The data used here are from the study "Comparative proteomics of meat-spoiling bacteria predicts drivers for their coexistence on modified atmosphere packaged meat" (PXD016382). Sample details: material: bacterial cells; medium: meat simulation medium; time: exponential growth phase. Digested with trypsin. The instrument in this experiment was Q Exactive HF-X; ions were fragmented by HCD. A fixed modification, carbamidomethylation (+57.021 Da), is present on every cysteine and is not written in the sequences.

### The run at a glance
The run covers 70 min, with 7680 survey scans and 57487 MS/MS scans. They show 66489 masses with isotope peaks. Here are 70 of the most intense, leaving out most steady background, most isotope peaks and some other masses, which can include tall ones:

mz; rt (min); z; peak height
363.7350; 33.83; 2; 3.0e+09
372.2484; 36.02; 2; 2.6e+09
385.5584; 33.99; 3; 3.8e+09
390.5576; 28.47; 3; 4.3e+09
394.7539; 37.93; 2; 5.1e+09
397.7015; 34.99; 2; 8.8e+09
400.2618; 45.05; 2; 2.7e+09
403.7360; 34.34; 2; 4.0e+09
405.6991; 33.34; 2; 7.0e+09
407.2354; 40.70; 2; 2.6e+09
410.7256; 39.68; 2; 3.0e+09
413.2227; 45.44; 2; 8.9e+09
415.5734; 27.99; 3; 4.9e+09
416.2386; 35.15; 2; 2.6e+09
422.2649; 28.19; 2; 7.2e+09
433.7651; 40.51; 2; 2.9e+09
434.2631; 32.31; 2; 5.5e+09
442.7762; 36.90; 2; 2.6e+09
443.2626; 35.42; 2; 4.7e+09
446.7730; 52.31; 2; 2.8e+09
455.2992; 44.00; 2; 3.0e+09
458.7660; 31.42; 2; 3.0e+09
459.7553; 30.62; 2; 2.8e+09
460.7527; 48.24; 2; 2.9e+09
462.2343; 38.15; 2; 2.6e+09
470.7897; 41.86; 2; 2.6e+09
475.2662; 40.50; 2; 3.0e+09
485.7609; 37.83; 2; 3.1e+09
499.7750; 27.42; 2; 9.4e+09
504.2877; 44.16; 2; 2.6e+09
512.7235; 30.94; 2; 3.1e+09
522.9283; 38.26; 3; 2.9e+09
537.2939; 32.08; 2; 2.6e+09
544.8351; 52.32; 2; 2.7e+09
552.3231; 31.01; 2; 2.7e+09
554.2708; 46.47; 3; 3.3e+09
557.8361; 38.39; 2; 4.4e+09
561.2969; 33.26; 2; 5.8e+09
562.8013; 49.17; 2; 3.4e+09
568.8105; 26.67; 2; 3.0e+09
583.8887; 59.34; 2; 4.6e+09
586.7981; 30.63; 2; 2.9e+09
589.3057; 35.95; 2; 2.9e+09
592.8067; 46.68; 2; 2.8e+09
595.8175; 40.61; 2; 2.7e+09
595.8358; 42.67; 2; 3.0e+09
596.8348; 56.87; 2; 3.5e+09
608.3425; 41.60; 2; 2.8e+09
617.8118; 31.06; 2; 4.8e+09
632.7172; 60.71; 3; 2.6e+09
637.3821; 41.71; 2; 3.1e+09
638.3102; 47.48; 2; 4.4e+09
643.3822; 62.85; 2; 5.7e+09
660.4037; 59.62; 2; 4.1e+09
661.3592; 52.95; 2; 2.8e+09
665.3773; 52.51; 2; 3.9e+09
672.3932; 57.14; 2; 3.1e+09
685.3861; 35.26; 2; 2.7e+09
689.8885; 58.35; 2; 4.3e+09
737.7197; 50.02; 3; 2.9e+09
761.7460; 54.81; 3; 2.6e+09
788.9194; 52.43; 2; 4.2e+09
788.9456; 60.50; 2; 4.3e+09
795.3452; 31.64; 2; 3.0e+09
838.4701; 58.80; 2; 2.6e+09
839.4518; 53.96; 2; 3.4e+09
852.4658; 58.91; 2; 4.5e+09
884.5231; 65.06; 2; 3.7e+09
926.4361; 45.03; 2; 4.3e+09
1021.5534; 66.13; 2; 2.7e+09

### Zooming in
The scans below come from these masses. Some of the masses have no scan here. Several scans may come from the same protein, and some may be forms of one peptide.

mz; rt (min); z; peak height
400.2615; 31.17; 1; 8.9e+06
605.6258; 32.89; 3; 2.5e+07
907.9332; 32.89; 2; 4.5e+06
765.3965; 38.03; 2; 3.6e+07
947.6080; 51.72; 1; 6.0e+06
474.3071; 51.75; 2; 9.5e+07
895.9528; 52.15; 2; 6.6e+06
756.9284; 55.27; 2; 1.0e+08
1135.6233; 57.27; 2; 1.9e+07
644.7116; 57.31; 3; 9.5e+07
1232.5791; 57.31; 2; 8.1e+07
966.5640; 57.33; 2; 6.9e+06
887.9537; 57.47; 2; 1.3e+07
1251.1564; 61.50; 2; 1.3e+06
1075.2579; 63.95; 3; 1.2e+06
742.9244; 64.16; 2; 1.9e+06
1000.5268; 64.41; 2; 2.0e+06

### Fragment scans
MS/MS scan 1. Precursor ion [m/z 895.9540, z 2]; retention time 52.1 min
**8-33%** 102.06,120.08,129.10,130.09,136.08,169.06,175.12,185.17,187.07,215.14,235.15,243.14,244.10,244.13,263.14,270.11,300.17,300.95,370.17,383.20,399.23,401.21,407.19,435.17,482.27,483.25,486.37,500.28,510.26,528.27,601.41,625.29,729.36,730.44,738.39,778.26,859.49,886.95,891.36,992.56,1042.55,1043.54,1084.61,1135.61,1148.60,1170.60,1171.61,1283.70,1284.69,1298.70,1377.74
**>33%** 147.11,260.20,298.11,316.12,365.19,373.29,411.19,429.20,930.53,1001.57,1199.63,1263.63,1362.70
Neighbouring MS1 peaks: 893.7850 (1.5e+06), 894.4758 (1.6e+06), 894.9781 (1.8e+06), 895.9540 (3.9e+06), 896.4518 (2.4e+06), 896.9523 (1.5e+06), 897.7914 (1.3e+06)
Fragment annotation: 147.11 -> y1 | 260.20 -> y2 | 373.29 -> y3 | 486.37 -> y4 | 601.41 -> y5 | 730.44 -> y6 | 859.49 -> y7 | 930.53 -> y8 | 1001.57 -> y9 | 1148.60 -> y10 | 1263.63 -> y11 | 1362.70 -> y12 | 187.07 -> b2 | 316.12 -> b3 | 429.20 -> b4 | 528.27 -> b5 | 129.10 -> y1-H2O | 130.09 -> y1-NH3 | 1084.61 -> y10-CH4SO | 1199.63 -> y11-CH4SO | 1298.70 -> y12-CH4SO | 169.06 -> b2-H2O | 298.11 -> b3-H2O | 411.19 -> b4-H2O | 510.26 -> b5-H2O | 625.29 -> b6-H2O | 102.06 -> a1 | 401.21 -> a4 | 500.28 -> a5 | 886.95 -> precursor-H2O^2 | 215.14 -> int EL-CO | 243.14 -> int EL | 399.23 -> int GELV
Best candidate: EGELVDM[+15.9949]AAEEDIIIK
ID confidence: 0.99
Protein: Protein RecA (recA, A0A1D2LR48)

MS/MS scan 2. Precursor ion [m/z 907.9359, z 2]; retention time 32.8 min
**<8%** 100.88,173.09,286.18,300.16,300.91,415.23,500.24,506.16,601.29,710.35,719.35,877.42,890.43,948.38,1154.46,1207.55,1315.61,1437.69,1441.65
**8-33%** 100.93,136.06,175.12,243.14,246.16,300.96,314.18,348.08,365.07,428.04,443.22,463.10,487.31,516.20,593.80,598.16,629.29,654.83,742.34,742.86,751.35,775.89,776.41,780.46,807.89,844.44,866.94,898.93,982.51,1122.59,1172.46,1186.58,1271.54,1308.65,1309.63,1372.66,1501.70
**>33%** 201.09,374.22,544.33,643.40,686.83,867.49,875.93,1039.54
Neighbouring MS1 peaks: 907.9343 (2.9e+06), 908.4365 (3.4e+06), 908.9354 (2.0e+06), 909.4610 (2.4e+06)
Fragment annotation: 175.12 -> y1 | 246.16 -> y2 | 374.22 -> y3 | 487.31 -> y4 | 544.33 -> y5 | 643.40 -> y6 | 780.46 -> y7 | 867.49 -> y8 | 982.51 -> y9 | 1039.54 -> y10 | 1186.58 -> y11 | 593.80 -> y11^2 | 1315.61 -> y12 | 1372.66 -> y13 | 686.83 -> y13^2 | 1501.70 -> y14 | 751.35 -> y14^2 | 807.89 -> y15^2 | 201.09 -> b2 | 314.18 -> b3 | 443.22 -> b4 | 500.24 -> b5 | 629.29 -> b6 | 948.38 -> b9 | 1172.46 -> b11 | 1271.54 -> b12 | 1441.65 -> b14 | 1122.59 -> y11-CH4SO | 1308.65 -> y13-CH4SO | 654.83 -> y13-CH4SO^2 | 1437.69 -> y14-CH4SO | 719.35 -> y14-CH4SO^2 | 742.34 -> y14-H2O^2 | 775.89 -> y15-CH4SO^2 | 1154.46 -> b11-H2O | 1207.55 -> b12-CH4SO | 173.09 -> a2 | 286.18 -> a3 | 415.23 -> a4 | 601.29 -> a6 | 875.93 -> precursor-CH4SO^2 | 898.93 -> precursor-H2O^2 | 243.14 -> int EI | 300.16 -> int IEG
Best candidate: AEIEGEM[+15.9949]GDSHVGLQAR
ID confidence: 0.99
Protein: Protein RecA (recA, A0A1D2LR48)

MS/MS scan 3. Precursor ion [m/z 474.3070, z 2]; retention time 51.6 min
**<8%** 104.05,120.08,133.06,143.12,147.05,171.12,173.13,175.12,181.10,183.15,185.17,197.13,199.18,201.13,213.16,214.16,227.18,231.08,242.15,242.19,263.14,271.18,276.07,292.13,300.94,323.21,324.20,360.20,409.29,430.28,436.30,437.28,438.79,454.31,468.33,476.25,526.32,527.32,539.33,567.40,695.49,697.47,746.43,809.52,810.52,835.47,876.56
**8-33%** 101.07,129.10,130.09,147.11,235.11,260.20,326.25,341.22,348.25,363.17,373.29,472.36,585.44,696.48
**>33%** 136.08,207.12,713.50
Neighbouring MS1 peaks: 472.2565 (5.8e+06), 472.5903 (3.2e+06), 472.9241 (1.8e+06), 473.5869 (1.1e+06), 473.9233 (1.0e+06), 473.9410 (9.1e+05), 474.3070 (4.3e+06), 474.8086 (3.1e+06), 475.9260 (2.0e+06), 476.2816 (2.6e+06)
Fragment annotation: 147.11 -> y1 | 260.20 -> y2 | 373.29 -> y3 | 472.36 -> y4 | 585.44 -> y5 | 713.50 -> y6 | 876.56 -> y7 | 438.79 -> y7^2 | 235.11 -> b2 | 363.17 -> b3 | 476.25 -> b4 | 129.10 -> y1-H2O | 130.09 -> y1-NH3 | 242.19 -> y2-H2O | 696.48 -> y6-NH3 | 430.28 -> y7-NH3^2 | 207.12 -> a2 | 185.17 -> int LV-CO | 199.18 -> int LL-CO | 213.16 -> int LV | 214.16 -> int QL-CO | 227.18 -> int LL | 242.15 -> int QL | 292.13 -> int YQ | 326.25 -> int LVL | 341.22 -> int QLV | 454.31 -> int QLVL | 101.07 -> imm. Q | 136.08 -> imm. Y
Best candidate: AYQLVLLK
ID confidence: 0.99
Protein: Class I SAM-dependent methyltransferase (BTBSAS_10280, A0A1D2LXR1)

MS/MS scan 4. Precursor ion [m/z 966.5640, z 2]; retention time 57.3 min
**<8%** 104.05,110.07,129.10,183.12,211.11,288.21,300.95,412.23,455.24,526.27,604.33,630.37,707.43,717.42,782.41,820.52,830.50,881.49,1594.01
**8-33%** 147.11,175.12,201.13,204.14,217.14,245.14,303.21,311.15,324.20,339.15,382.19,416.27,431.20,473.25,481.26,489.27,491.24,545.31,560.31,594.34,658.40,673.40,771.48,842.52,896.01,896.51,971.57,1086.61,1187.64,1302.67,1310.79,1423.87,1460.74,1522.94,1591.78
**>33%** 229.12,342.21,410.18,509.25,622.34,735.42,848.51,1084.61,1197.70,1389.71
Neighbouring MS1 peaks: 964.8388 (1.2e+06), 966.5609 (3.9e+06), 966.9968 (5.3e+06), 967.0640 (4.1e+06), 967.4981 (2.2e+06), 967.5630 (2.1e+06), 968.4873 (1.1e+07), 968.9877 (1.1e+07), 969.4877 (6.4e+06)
Fragment annotation: 147.11 -> y1 | 204.14 -> y2 | 303.21 -> y3 | 489.27 -> y5 | 560.31 -> y6 | 673.40 -> y7 | 1084.61 -> y11 | 1197.70 -> y12 | 1310.79 -> y13 | 1423.87 -> y14 | 1522.94 -> y15 | 339.15 -> b4 | 410.18 -> b5 | 509.25 -> b6 | 622.34 -> b7 | 735.42 -> b8 | 848.51 -> b9 | 630.37 -> b13^2 | 129.10 -> y1-H2O | 491.24 -> b6-H2O | 604.33 -> b7-H2O | 717.42 -> b8-H2O | 830.50 -> b9-H2O | 311.15 -> a4 | 382.19 -> a5 | 481.26 -> a6 | 594.34 -> a7 | 707.43 -> a8 | 820.52 -> a9 | 412.23 -> int LPSN | 110.07 -> imm. H
Best candidate: SGGHAVLLLPSNILAGEVGK
ID confidence: 0.99
Protein: Class I SAM-dependent methyltransferase (BTBSAS_10280, A0A1D2LXR1)
Probably co-isolated: EVIMASDTDEALLEQLR, charge 2, m/z 967.00; its peaks: 175.12 -> y1 | 229.12 -> b2 | 288.21 -> y2 | 342.21 -> b3 | 416.27 -> y3 | 473.25 -> b4 | 545.31 -> y4 | 658.40 -> y5 | 771.48 -> y6 | 842.52 -> y7 | 971.57 -> y8 | 1187.64 -> y10 | 1302.67 -> y11 | 1389.71 -> y12 | 1460.74 -> y13 | 1591.78 -> y14

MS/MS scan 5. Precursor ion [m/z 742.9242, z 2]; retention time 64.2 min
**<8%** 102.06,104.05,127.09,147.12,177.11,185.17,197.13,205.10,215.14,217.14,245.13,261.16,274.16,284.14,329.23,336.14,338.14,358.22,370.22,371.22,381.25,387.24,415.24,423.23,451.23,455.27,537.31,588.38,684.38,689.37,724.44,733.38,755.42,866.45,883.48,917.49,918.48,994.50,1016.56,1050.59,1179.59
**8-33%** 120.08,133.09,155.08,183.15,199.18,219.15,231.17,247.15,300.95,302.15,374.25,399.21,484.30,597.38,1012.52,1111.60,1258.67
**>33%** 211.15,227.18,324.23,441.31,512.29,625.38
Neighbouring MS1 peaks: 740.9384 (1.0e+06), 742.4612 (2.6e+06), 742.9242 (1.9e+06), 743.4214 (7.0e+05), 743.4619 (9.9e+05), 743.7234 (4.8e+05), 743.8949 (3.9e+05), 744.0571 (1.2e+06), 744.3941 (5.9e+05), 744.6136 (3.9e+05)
Fragment annotation: 147.12 -> y1 | 537.31 -> y4 | 684.38 -> y5 | 755.42 -> y6 | 883.48 -> y7 | 1012.52 -> y8 | 1111.60 -> y9 | 1258.67 -> y10 | 227.18 -> b2 | 374.25 -> b3 | 866.45 -> y7-NH3 | 994.50 -> y8-H2O | 199.18 -> a2 | 102.06 -> imm. E | 120.08 -> imm. F
Best candidate: LLFVEQAFNYLK
ID confidence: 0.99
Protein: Class I SAM-dependent methyltransferase (BTBSAS_10280, A0A1D2LXR1)

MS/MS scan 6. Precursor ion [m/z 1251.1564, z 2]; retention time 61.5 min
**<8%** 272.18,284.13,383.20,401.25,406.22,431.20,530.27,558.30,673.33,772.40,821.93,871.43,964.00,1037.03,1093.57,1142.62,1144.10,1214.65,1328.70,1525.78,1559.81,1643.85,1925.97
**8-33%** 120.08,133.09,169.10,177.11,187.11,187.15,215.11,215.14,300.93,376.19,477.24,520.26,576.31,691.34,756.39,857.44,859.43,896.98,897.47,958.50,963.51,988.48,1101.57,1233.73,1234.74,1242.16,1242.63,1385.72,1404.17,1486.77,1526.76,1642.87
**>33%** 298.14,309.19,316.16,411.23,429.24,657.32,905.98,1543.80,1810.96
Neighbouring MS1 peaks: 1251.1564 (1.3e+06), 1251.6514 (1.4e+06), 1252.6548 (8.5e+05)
Fragment annotation: 406.22 -> y3 | 520.26 -> y4 | 657.32 -> y5 | 756.39 -> y6 | 857.44 -> y7 | 988.48 -> y8 | 1101.57 -> y9 | 1214.65 -> y10 | 1328.70 -> y11 | 1385.72 -> y12 | 1486.77 -> y13 | 1543.80 -> y14 | 772.40 -> y14^2 | 1642.87 -> y15 | 821.93 -> y15^2 | 1810.96 -> y17 | 905.98 -> y17^2 | 1925.97 -> y18 | 963.51 -> y18^2 | 1037.03 -> y19^2 | 1093.57 -> y20^2 | 1144.10 -> y21^2 | 215.11 -> b2 | 316.16 -> b3 | 429.24 -> b4 | 576.31 -> b5 | 691.34 -> b6 | 859.43 -> b8 | 958.50 -> b9 | 1525.78 -> y14-H2O | 1526.76 -> y14-NH3 | 896.98 -> y17-H2O^2 | 897.47 -> y17-NH3^2 | 298.14 -> b3-H2O | 411.23 -> b4-H2O | 558.30 -> b5-H2O | 673.33 -> b6-H2O | 187.11 -> a2 | 401.25 -> a4 | 1242.16 -> precursor-H2O^2 | 1242.63 -> precursor-NH3^2 | 169.10 -> int PA | 187.15 -> int TI-CO | 215.14 -> int TI | 284.13 -> int DPA | 376.19 -> int IFD | 383.20 -> int DPAV | 431.20 -> int FDPA | 477.24 -> int TIFD | 120.08 -> imm. F
Best candidate: DVTIFDPAVGTGNLLMTVHNQMK
ID confidence: 0.90
Protein: Class I SAM-dependent methyltransferase (BTBSAS_10280, A0A1D2LXR1)

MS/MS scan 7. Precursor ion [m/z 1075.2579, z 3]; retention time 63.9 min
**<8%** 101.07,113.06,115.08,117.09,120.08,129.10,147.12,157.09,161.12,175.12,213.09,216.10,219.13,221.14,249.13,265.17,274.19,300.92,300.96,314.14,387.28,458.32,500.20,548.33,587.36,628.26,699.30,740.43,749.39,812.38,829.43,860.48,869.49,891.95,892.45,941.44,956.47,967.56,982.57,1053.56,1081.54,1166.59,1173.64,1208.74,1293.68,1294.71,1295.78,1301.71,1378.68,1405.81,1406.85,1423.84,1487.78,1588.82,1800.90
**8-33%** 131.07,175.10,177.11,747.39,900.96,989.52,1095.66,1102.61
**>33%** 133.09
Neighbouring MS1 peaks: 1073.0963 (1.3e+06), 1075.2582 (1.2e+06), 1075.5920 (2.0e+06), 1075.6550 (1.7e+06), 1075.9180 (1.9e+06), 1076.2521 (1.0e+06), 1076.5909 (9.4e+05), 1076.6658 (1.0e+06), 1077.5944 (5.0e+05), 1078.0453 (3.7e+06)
Fragment annotation: 175.12 -> y1 | 274.19 -> y2 | 387.28 -> y3 | 458.32 -> y4 | 587.36 -> y5 | 747.39 -> y6 | 860.48 -> y7 | 989.52 -> y8 | 1102.61 -> y9 | 1173.64 -> y10 | 1301.71 -> y11 | 1487.78 -> y13 | 1588.82 -> y14 | 1800.90 -> y16 | 900.96 -> y16^2 | 869.49 -> b8 | 982.57 -> b9 | 1095.66 -> b10 | 548.33 -> b10^2 | 1208.74 -> b11 | 1295.78 -> b12 | 1423.84 -> b13 | 891.95 -> y16-H2O^2 | 892.45 -> y16-NH3^2 | 956.47 -> y17-NH3^2 | 314.14 -> int PDT | 500.20 -> int PDTGE | 628.26 -> int PDTGEQ | 101.07 -> imm. Q
Best candidate: KLGVNIDELLLSQPDTGEQALEICEALVR
ID confidence: 0.90
Protein: Protein RecA (recA, A0A1D2LR48)

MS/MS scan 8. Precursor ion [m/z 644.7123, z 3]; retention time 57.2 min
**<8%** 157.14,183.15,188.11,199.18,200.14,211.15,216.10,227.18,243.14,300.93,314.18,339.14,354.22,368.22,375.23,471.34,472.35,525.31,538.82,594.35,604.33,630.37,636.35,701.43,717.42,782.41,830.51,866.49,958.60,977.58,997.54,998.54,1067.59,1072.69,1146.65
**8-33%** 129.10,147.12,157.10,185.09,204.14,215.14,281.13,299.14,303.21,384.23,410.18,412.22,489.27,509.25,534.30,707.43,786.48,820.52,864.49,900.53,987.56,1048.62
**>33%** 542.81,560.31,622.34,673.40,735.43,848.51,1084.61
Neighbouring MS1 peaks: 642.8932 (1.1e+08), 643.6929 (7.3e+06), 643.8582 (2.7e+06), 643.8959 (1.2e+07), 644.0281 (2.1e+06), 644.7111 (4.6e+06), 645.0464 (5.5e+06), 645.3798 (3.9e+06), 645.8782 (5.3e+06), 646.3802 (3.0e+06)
The same neutral mass as scan 4, at another charge and at about the same time. Recurring here: scan 4's b13^2, y1, y2, y3, y5, y6, y7 and y11.
Fragment annotation: 147.12 -> y1 | 204.14 -> y2 | 303.21 -> y3 | 489.27 -> y5 | 560.31 -> y6 | 673.40 -> y7 | 786.48 -> y8 | 900.53 -> y9 | 987.56 -> y10 | 1084.61 -> y11 | 542.81 -> y11^2 | 339.14 -> b4 | 410.18 -> b5 | 509.25 -> b6 | 622.34 -> b7 | 735.43 -> b8 | 368.22 -> b8^2 | 848.51 -> b9 | 1146.65 -> b12 | 630.37 -> b13^2 | 129.10 -> y1-H2O | 1067.59 -> y11-NH3 | 534.30 -> y11-NH3^2 | 604.33 -> b7-H2O | 717.42 -> b8-H2O | 830.51 -> b9-H2O | 594.35 -> a7 | 707.43 -> a8 | 820.52 -> a9 | 157.10 -> int VG | 183.15 -> int LP-CO | 185.09 -> int PS | 199.18 -> int LL-CO | 211.15 -> int LP | 227.18 -> int LL | 281.13 -> int PSN-H2O | 299.14 -> int PSN | 412.22 -> int LPSN | 525.31 -> int PSNIL
Best candidate: SGGHAVLLLPSNILAGEVGK
ID confidence: 0.99
Protein: Class I SAM-dependent methyltransferase (BTBSAS_10280, A0A1D2LXR1)

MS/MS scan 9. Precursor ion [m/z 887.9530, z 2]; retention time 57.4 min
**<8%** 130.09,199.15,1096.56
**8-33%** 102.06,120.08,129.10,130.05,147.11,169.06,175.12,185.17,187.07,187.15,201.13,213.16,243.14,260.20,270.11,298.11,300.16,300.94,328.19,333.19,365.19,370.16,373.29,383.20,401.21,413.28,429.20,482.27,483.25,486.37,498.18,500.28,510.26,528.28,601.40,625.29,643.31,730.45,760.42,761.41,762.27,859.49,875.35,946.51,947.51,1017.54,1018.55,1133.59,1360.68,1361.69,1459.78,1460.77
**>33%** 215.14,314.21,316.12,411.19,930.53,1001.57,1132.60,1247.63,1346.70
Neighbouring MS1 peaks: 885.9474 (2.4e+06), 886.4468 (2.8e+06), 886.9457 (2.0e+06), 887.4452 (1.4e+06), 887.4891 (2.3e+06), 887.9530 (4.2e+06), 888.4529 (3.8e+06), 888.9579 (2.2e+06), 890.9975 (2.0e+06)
Against scan 1, this peptide measures about 16.00 Da lighter. Recurring here: scan 1's y1, y2, y3, y4, y5, y7, y8 and y9. Shifted by that mass: that scan's y10 to 1132.60, y11 to 1247.63, y12 to 1346.70.
Fragment annotation: 147.11 -> y1 | 260.20 -> y2 | 373.29 -> y3 | 486.37 -> y4 | 601.40 -> y5 | 859.49 -> y7 | 930.53 -> y8 | 1001.57 -> y9 | 1132.60 -> y10 | 1247.63 -> y11 | 1346.70 -> y12 | 1459.78 -> y13 | 187.07 -> b2 | 316.12 -> b3 | 429.20 -> b4 | 528.28 -> b5 | 643.31 -> b6 | 129.10 -> y1-H2O | 130.09 -> y1-NH3 | 169.06 -> b2-H2O | 298.11 -> b3-H2O | 411.19 -> b4-H2O | 510.26 -> b5-H2O | 625.29 -> b6-H2O | 102.06 -> a1 | 401.21 -> a4 | 500.28 -> a5 | 185.17 -> int LV-CO | 213.16 -> int LV | 243.14 -> int EL | 300.16 -> int GEL | 328.19 -> int LVD
Best candidate: EGELVDMAAEEDIIIK
ID confidence: 0.99
Protein: Protein RecA (recA, A0A1D2LR48)
Probably co-isolated: TLVVIDDASVNAEISAR, charge 2, m/z 886.99; its peaks: 175.12 -> y1 | 215.14 -> b2 | 314.21 -> b3 | 333.19 -> y3 | 413.28 -> b4 | 946.51 -> y9 | 1017.54 -> y10 | 1360.68 -> y13

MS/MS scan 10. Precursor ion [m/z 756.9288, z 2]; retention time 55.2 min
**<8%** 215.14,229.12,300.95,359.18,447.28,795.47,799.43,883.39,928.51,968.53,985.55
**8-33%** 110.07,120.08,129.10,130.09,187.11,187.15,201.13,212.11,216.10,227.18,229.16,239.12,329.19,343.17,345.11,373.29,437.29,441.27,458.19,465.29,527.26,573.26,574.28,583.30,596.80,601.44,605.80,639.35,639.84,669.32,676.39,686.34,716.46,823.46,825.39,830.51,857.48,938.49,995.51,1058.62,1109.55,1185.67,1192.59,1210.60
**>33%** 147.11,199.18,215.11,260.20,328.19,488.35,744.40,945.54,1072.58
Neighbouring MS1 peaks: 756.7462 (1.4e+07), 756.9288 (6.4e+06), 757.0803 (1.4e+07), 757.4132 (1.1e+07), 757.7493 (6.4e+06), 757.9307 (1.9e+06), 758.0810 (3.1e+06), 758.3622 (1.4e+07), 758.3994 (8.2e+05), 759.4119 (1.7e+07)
Fragment annotation: 147.11 -> y1 | 744.40 -> y7 | 857.48 -> y8 | 985.55 -> y9 | 1072.58 -> y10 | 1185.67 -> y11 | 215.11 -> b2 | 328.19 -> b3 | 441.27 -> b4 | 129.10 -> y1-H2O | 130.09 -> y1-NH3 | 201.13 -> y2-NH3 | 639.35 -> b6-NH3 | 187.11 -> a2 | 527.26 -> int PNLSD
Best candidate: DVLISQLPNLSDAK
ID confidence: 0.99
Protein: Class I SAM-dependent methyltransferase (BTBSAS_10280, A0A1D2LXR1)

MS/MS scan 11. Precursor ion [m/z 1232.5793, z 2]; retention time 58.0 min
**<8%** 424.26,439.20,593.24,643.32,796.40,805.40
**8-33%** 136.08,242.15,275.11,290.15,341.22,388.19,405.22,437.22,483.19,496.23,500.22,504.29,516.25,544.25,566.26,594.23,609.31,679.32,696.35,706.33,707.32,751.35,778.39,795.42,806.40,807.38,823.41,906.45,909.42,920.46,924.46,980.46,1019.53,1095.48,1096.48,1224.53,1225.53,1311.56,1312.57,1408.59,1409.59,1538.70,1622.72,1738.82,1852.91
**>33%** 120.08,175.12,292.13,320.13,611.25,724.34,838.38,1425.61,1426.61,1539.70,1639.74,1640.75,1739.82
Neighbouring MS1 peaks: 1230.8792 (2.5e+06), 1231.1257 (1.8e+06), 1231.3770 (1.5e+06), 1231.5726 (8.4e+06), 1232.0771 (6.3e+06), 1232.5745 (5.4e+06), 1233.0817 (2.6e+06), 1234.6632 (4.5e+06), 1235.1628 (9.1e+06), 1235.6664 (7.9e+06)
Fragment annotation: no ion series assigned
Best candidate: unknown

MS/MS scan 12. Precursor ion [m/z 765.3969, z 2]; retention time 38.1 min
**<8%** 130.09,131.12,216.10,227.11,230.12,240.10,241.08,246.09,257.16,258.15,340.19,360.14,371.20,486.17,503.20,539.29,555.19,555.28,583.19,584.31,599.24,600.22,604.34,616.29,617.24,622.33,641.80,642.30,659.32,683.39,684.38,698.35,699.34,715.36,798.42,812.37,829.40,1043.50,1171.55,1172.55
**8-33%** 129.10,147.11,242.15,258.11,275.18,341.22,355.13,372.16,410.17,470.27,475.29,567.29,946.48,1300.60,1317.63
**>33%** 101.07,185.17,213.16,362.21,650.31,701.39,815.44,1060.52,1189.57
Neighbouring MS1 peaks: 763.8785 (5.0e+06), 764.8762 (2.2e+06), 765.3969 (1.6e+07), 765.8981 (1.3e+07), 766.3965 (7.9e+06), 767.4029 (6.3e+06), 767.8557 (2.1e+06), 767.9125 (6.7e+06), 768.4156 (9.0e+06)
Fragment annotation: 147.11 -> y1 | 275.18 -> y2 | 362.21 -> y3 | 475.29 -> y4 | 604.34 -> y5 | 701.39 -> y6 | 815.44 -> y7 | 946.48 -> y8 | 1060.52 -> y9 | 1189.57 -> y10 | 1317.63 -> y11 | 659.32 -> y11^2 | 213.16 -> b2 | 341.22 -> b3 | 470.27 -> b4 | 584.31 -> b5 | 715.36 -> b6 | 829.40 -> b7 | 129.10 -> y1-H2O | 130.09 -> y1-NH3 | 257.16 -> y2-H2O | 258.15 -> y2-NH3 | 683.39 -> y6-H2O | 798.42 -> y7-NH3 | 1043.50 -> y9-NH3 | 1172.55 -> y10-NH3 | 1300.60 -> y11-NH3 | 650.31 -> y11-H2O^2 | 567.29 -> b5-NH3 | 812.37 -> b7-NH3 | 185.17 -> a2 | 216.10 -> int SQ | 227.11 -> int PE | 230.12 -> int QE-CO | 240.10 -> int QE-H2O | 242.15 -> int LQ | 246.09 -> int NM | 258.11 -> int QE | 340.19 -> int PEL | 360.14 -> int NMN | 371.20 -> int LQE | 372.16 -> int QEN | 503.20 -> int QENM | 101.07 -> imm. Q
Best candidate: VLQENMNPELSQK
ID confidence: 0.99
Protein: Class I SAM-dependent methyltransferase (BTBSAS_10280, A0A1D2LXR1)

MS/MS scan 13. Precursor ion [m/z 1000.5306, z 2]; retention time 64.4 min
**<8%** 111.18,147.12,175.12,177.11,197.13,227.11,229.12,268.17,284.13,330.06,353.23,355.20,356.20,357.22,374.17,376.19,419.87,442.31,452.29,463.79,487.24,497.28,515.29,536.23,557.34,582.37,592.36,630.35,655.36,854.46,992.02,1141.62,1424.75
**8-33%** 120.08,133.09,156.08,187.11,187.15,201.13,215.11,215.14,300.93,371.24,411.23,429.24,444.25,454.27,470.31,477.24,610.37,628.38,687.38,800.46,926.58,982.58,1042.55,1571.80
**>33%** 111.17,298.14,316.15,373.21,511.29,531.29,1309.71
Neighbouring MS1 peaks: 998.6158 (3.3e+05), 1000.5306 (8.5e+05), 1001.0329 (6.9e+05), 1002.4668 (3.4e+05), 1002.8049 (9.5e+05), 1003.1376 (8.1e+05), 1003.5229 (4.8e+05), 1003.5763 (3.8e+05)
Relative to scan 6, this peptide measures about 501.25 Da lighter. Recurring here: scan 6's b2, b3 and b4. Moved by the same mass: that scan's y7 to 356.20 (y3 here), y8 to 487.24 (y4 here), y14 to 1042.55 (y10 here), y15 to 1141.62 (y11 here), y17 to 1309.71 (y13 here).
Fragment annotation: 156.08 -> y1 | 356.20 -> y3 | 487.24 -> y4 | 1042.55 -> y10 | 1141.62 -> y11 | 1309.71 -> y13 | 655.36 -> y13^2 | 1424.75 -> y14 | 1571.80 -> y15 | 215.11 -> b2 | 316.15 -> b3 | 429.24 -> b4 | 298.14 -> b3-H2O | 411.23 -> b4-H2O | 187.11 -> a2 | 992.02 -> precursor-NH3^2 | 268.17 -> int PAV | 284.13 -> int DPA | 376.19 -> int IFD | 477.24 -> int TIFD | 120.08 -> imm. F
Best candidate: DVTIFDPAVGTGNLLMTVH
ID confidence: 0.99
Protein: Class I SAM-dependent methyltransferase (BTBSAS_10280, A0A1D2LXR1)

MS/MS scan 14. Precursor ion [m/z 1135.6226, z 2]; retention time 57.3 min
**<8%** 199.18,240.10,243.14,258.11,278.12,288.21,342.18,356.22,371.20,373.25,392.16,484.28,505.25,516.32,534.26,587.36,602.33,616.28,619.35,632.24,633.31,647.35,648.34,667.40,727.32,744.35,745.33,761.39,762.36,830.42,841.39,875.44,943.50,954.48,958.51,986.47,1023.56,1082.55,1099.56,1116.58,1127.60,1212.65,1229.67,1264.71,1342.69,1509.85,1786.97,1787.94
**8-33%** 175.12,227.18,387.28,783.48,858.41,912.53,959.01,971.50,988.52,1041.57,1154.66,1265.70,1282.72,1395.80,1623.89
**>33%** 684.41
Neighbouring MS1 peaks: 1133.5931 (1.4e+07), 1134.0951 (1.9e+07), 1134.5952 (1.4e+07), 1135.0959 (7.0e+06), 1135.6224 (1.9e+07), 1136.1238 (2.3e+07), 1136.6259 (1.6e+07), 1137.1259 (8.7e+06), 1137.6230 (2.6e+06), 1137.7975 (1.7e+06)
Fragment annotation: 175.12 -> y1 | 288.21 -> y2 | 387.28 -> y3 | 516.32 -> y4 | 587.36 -> y5 | 684.41 -> y6 | 783.48 -> y7 | 912.53 -> y8 | 1041.57 -> y9 | 1154.66 -> y10 | 1282.72 -> y11 | 1395.80 -> y12 | 1509.85 -> y13 | 1623.89 -> y14 | 1786.97 -> y15 | 227.18 -> b2 | 356.22 -> b3 | 484.28 -> b4 | 647.35 -> b5 | 761.39 -> b6 | 875.44 -> b7 | 988.52 -> b8 | 1116.58 -> b9 | 1229.67 -> b10 | 1023.56 -> y9-H2O | 1264.71 -> y11-H2O | 1265.70 -> y11-NH3 | 858.41 -> b7-NH3 | 971.50 -> b8-NH3 | 1099.56 -> b9-NH3 | 1212.65 -> b10-NH3 | 199.18 -> a2 | 619.35 -> a5 | 240.10 -> int EQ-H2O | 243.14 -> int LE | 258.11 -> int EQ | 278.12 -> int YN | 342.18 -> int NNI | 371.20 -> int LEQ | 392.16 -> int YNN | 505.25 -> int YNNI | 534.26 -> int LEQY
Best candidate: LLEQYNNIQLEEVPAEVIR
ID confidence: 0.99
Protein: Class I SAM-dependent methyltransferase (BTBSAS_10280, A0A1D2LXR1)

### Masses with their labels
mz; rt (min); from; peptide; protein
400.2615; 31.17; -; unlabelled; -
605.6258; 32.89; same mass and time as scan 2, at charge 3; AEIEGEM[+15.9949]GDSHVGLQAR; recA
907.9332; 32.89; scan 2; AEIEGEM[+15.9949]GDSHVGLQAR; recA
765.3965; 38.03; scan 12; VLQENMNPELSQK; Class I SAM-dependent methyltransferase (A0A1D2LXR1)
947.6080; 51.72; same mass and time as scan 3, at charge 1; AYQLVLLK; Class I SAM-dependent methyltransferase (A0A1D2LXR1)
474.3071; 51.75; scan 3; AYQLVLLK; Class I SAM-dependent methyltransferase (A0A1D2LXR1)
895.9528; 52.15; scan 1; EGELVDM[+15.9949]AAEEDIIIK; recA
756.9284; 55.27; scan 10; DVLISQLPNLSDAK; Class I SAM-dependent methyltransferase (A0A1D2LXR1)
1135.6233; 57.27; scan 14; LLEQYNNIQLEEVPAEVIR; Class I SAM-dependent methyltransferase (A0A1D2LXR1)
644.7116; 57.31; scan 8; SGGHAVLLLPSNILAGEVGK; Class I SAM-dependent methyltransferase (A0A1D2LXR1)
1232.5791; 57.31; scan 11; unlabelled; -
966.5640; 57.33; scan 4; SGGHAVLLLPSNILAGEVGK; Class I SAM-dependent methyltransferase (A0A1D2LXR1)
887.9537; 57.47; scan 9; EGELVDMAAEEDIIIK; recA
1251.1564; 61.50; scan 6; DVTIFDPAVGTGNLLMTVHNQMK; Class I SAM-dependent methyltransferase (A0A1D2LXR1)
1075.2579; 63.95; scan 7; KLGVNIDELLLSQPDTGEQALEICEALVR; recA
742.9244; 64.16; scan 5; LLFVEQAFNYLK; Class I SAM-dependent methyltransferase (A0A1D2LXR1)
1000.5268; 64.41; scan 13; DVTIFDPAVGTGNLLMTVH; Class I SAM-dependent methyltransferase (A0A1D2LXR1)

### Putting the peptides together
- Scans 1, 2, 7 and 9: 3 peptides of Protein RecA (recA, A0A1D2LR48). These scans cover residues 104-132, 151-167 and 269-284 of its 350 residues.
- Scans 3, 4, 5, 6, 8, 10, 12, 13 and 14: 8 peptides of Class I SAM-dependent methyltransferase (BTBSAS_10280, A0A1D2LXR1). These scans cover residues 45-76, 78-85, 120-142, 223-254 and 301-314 of its 330 residues.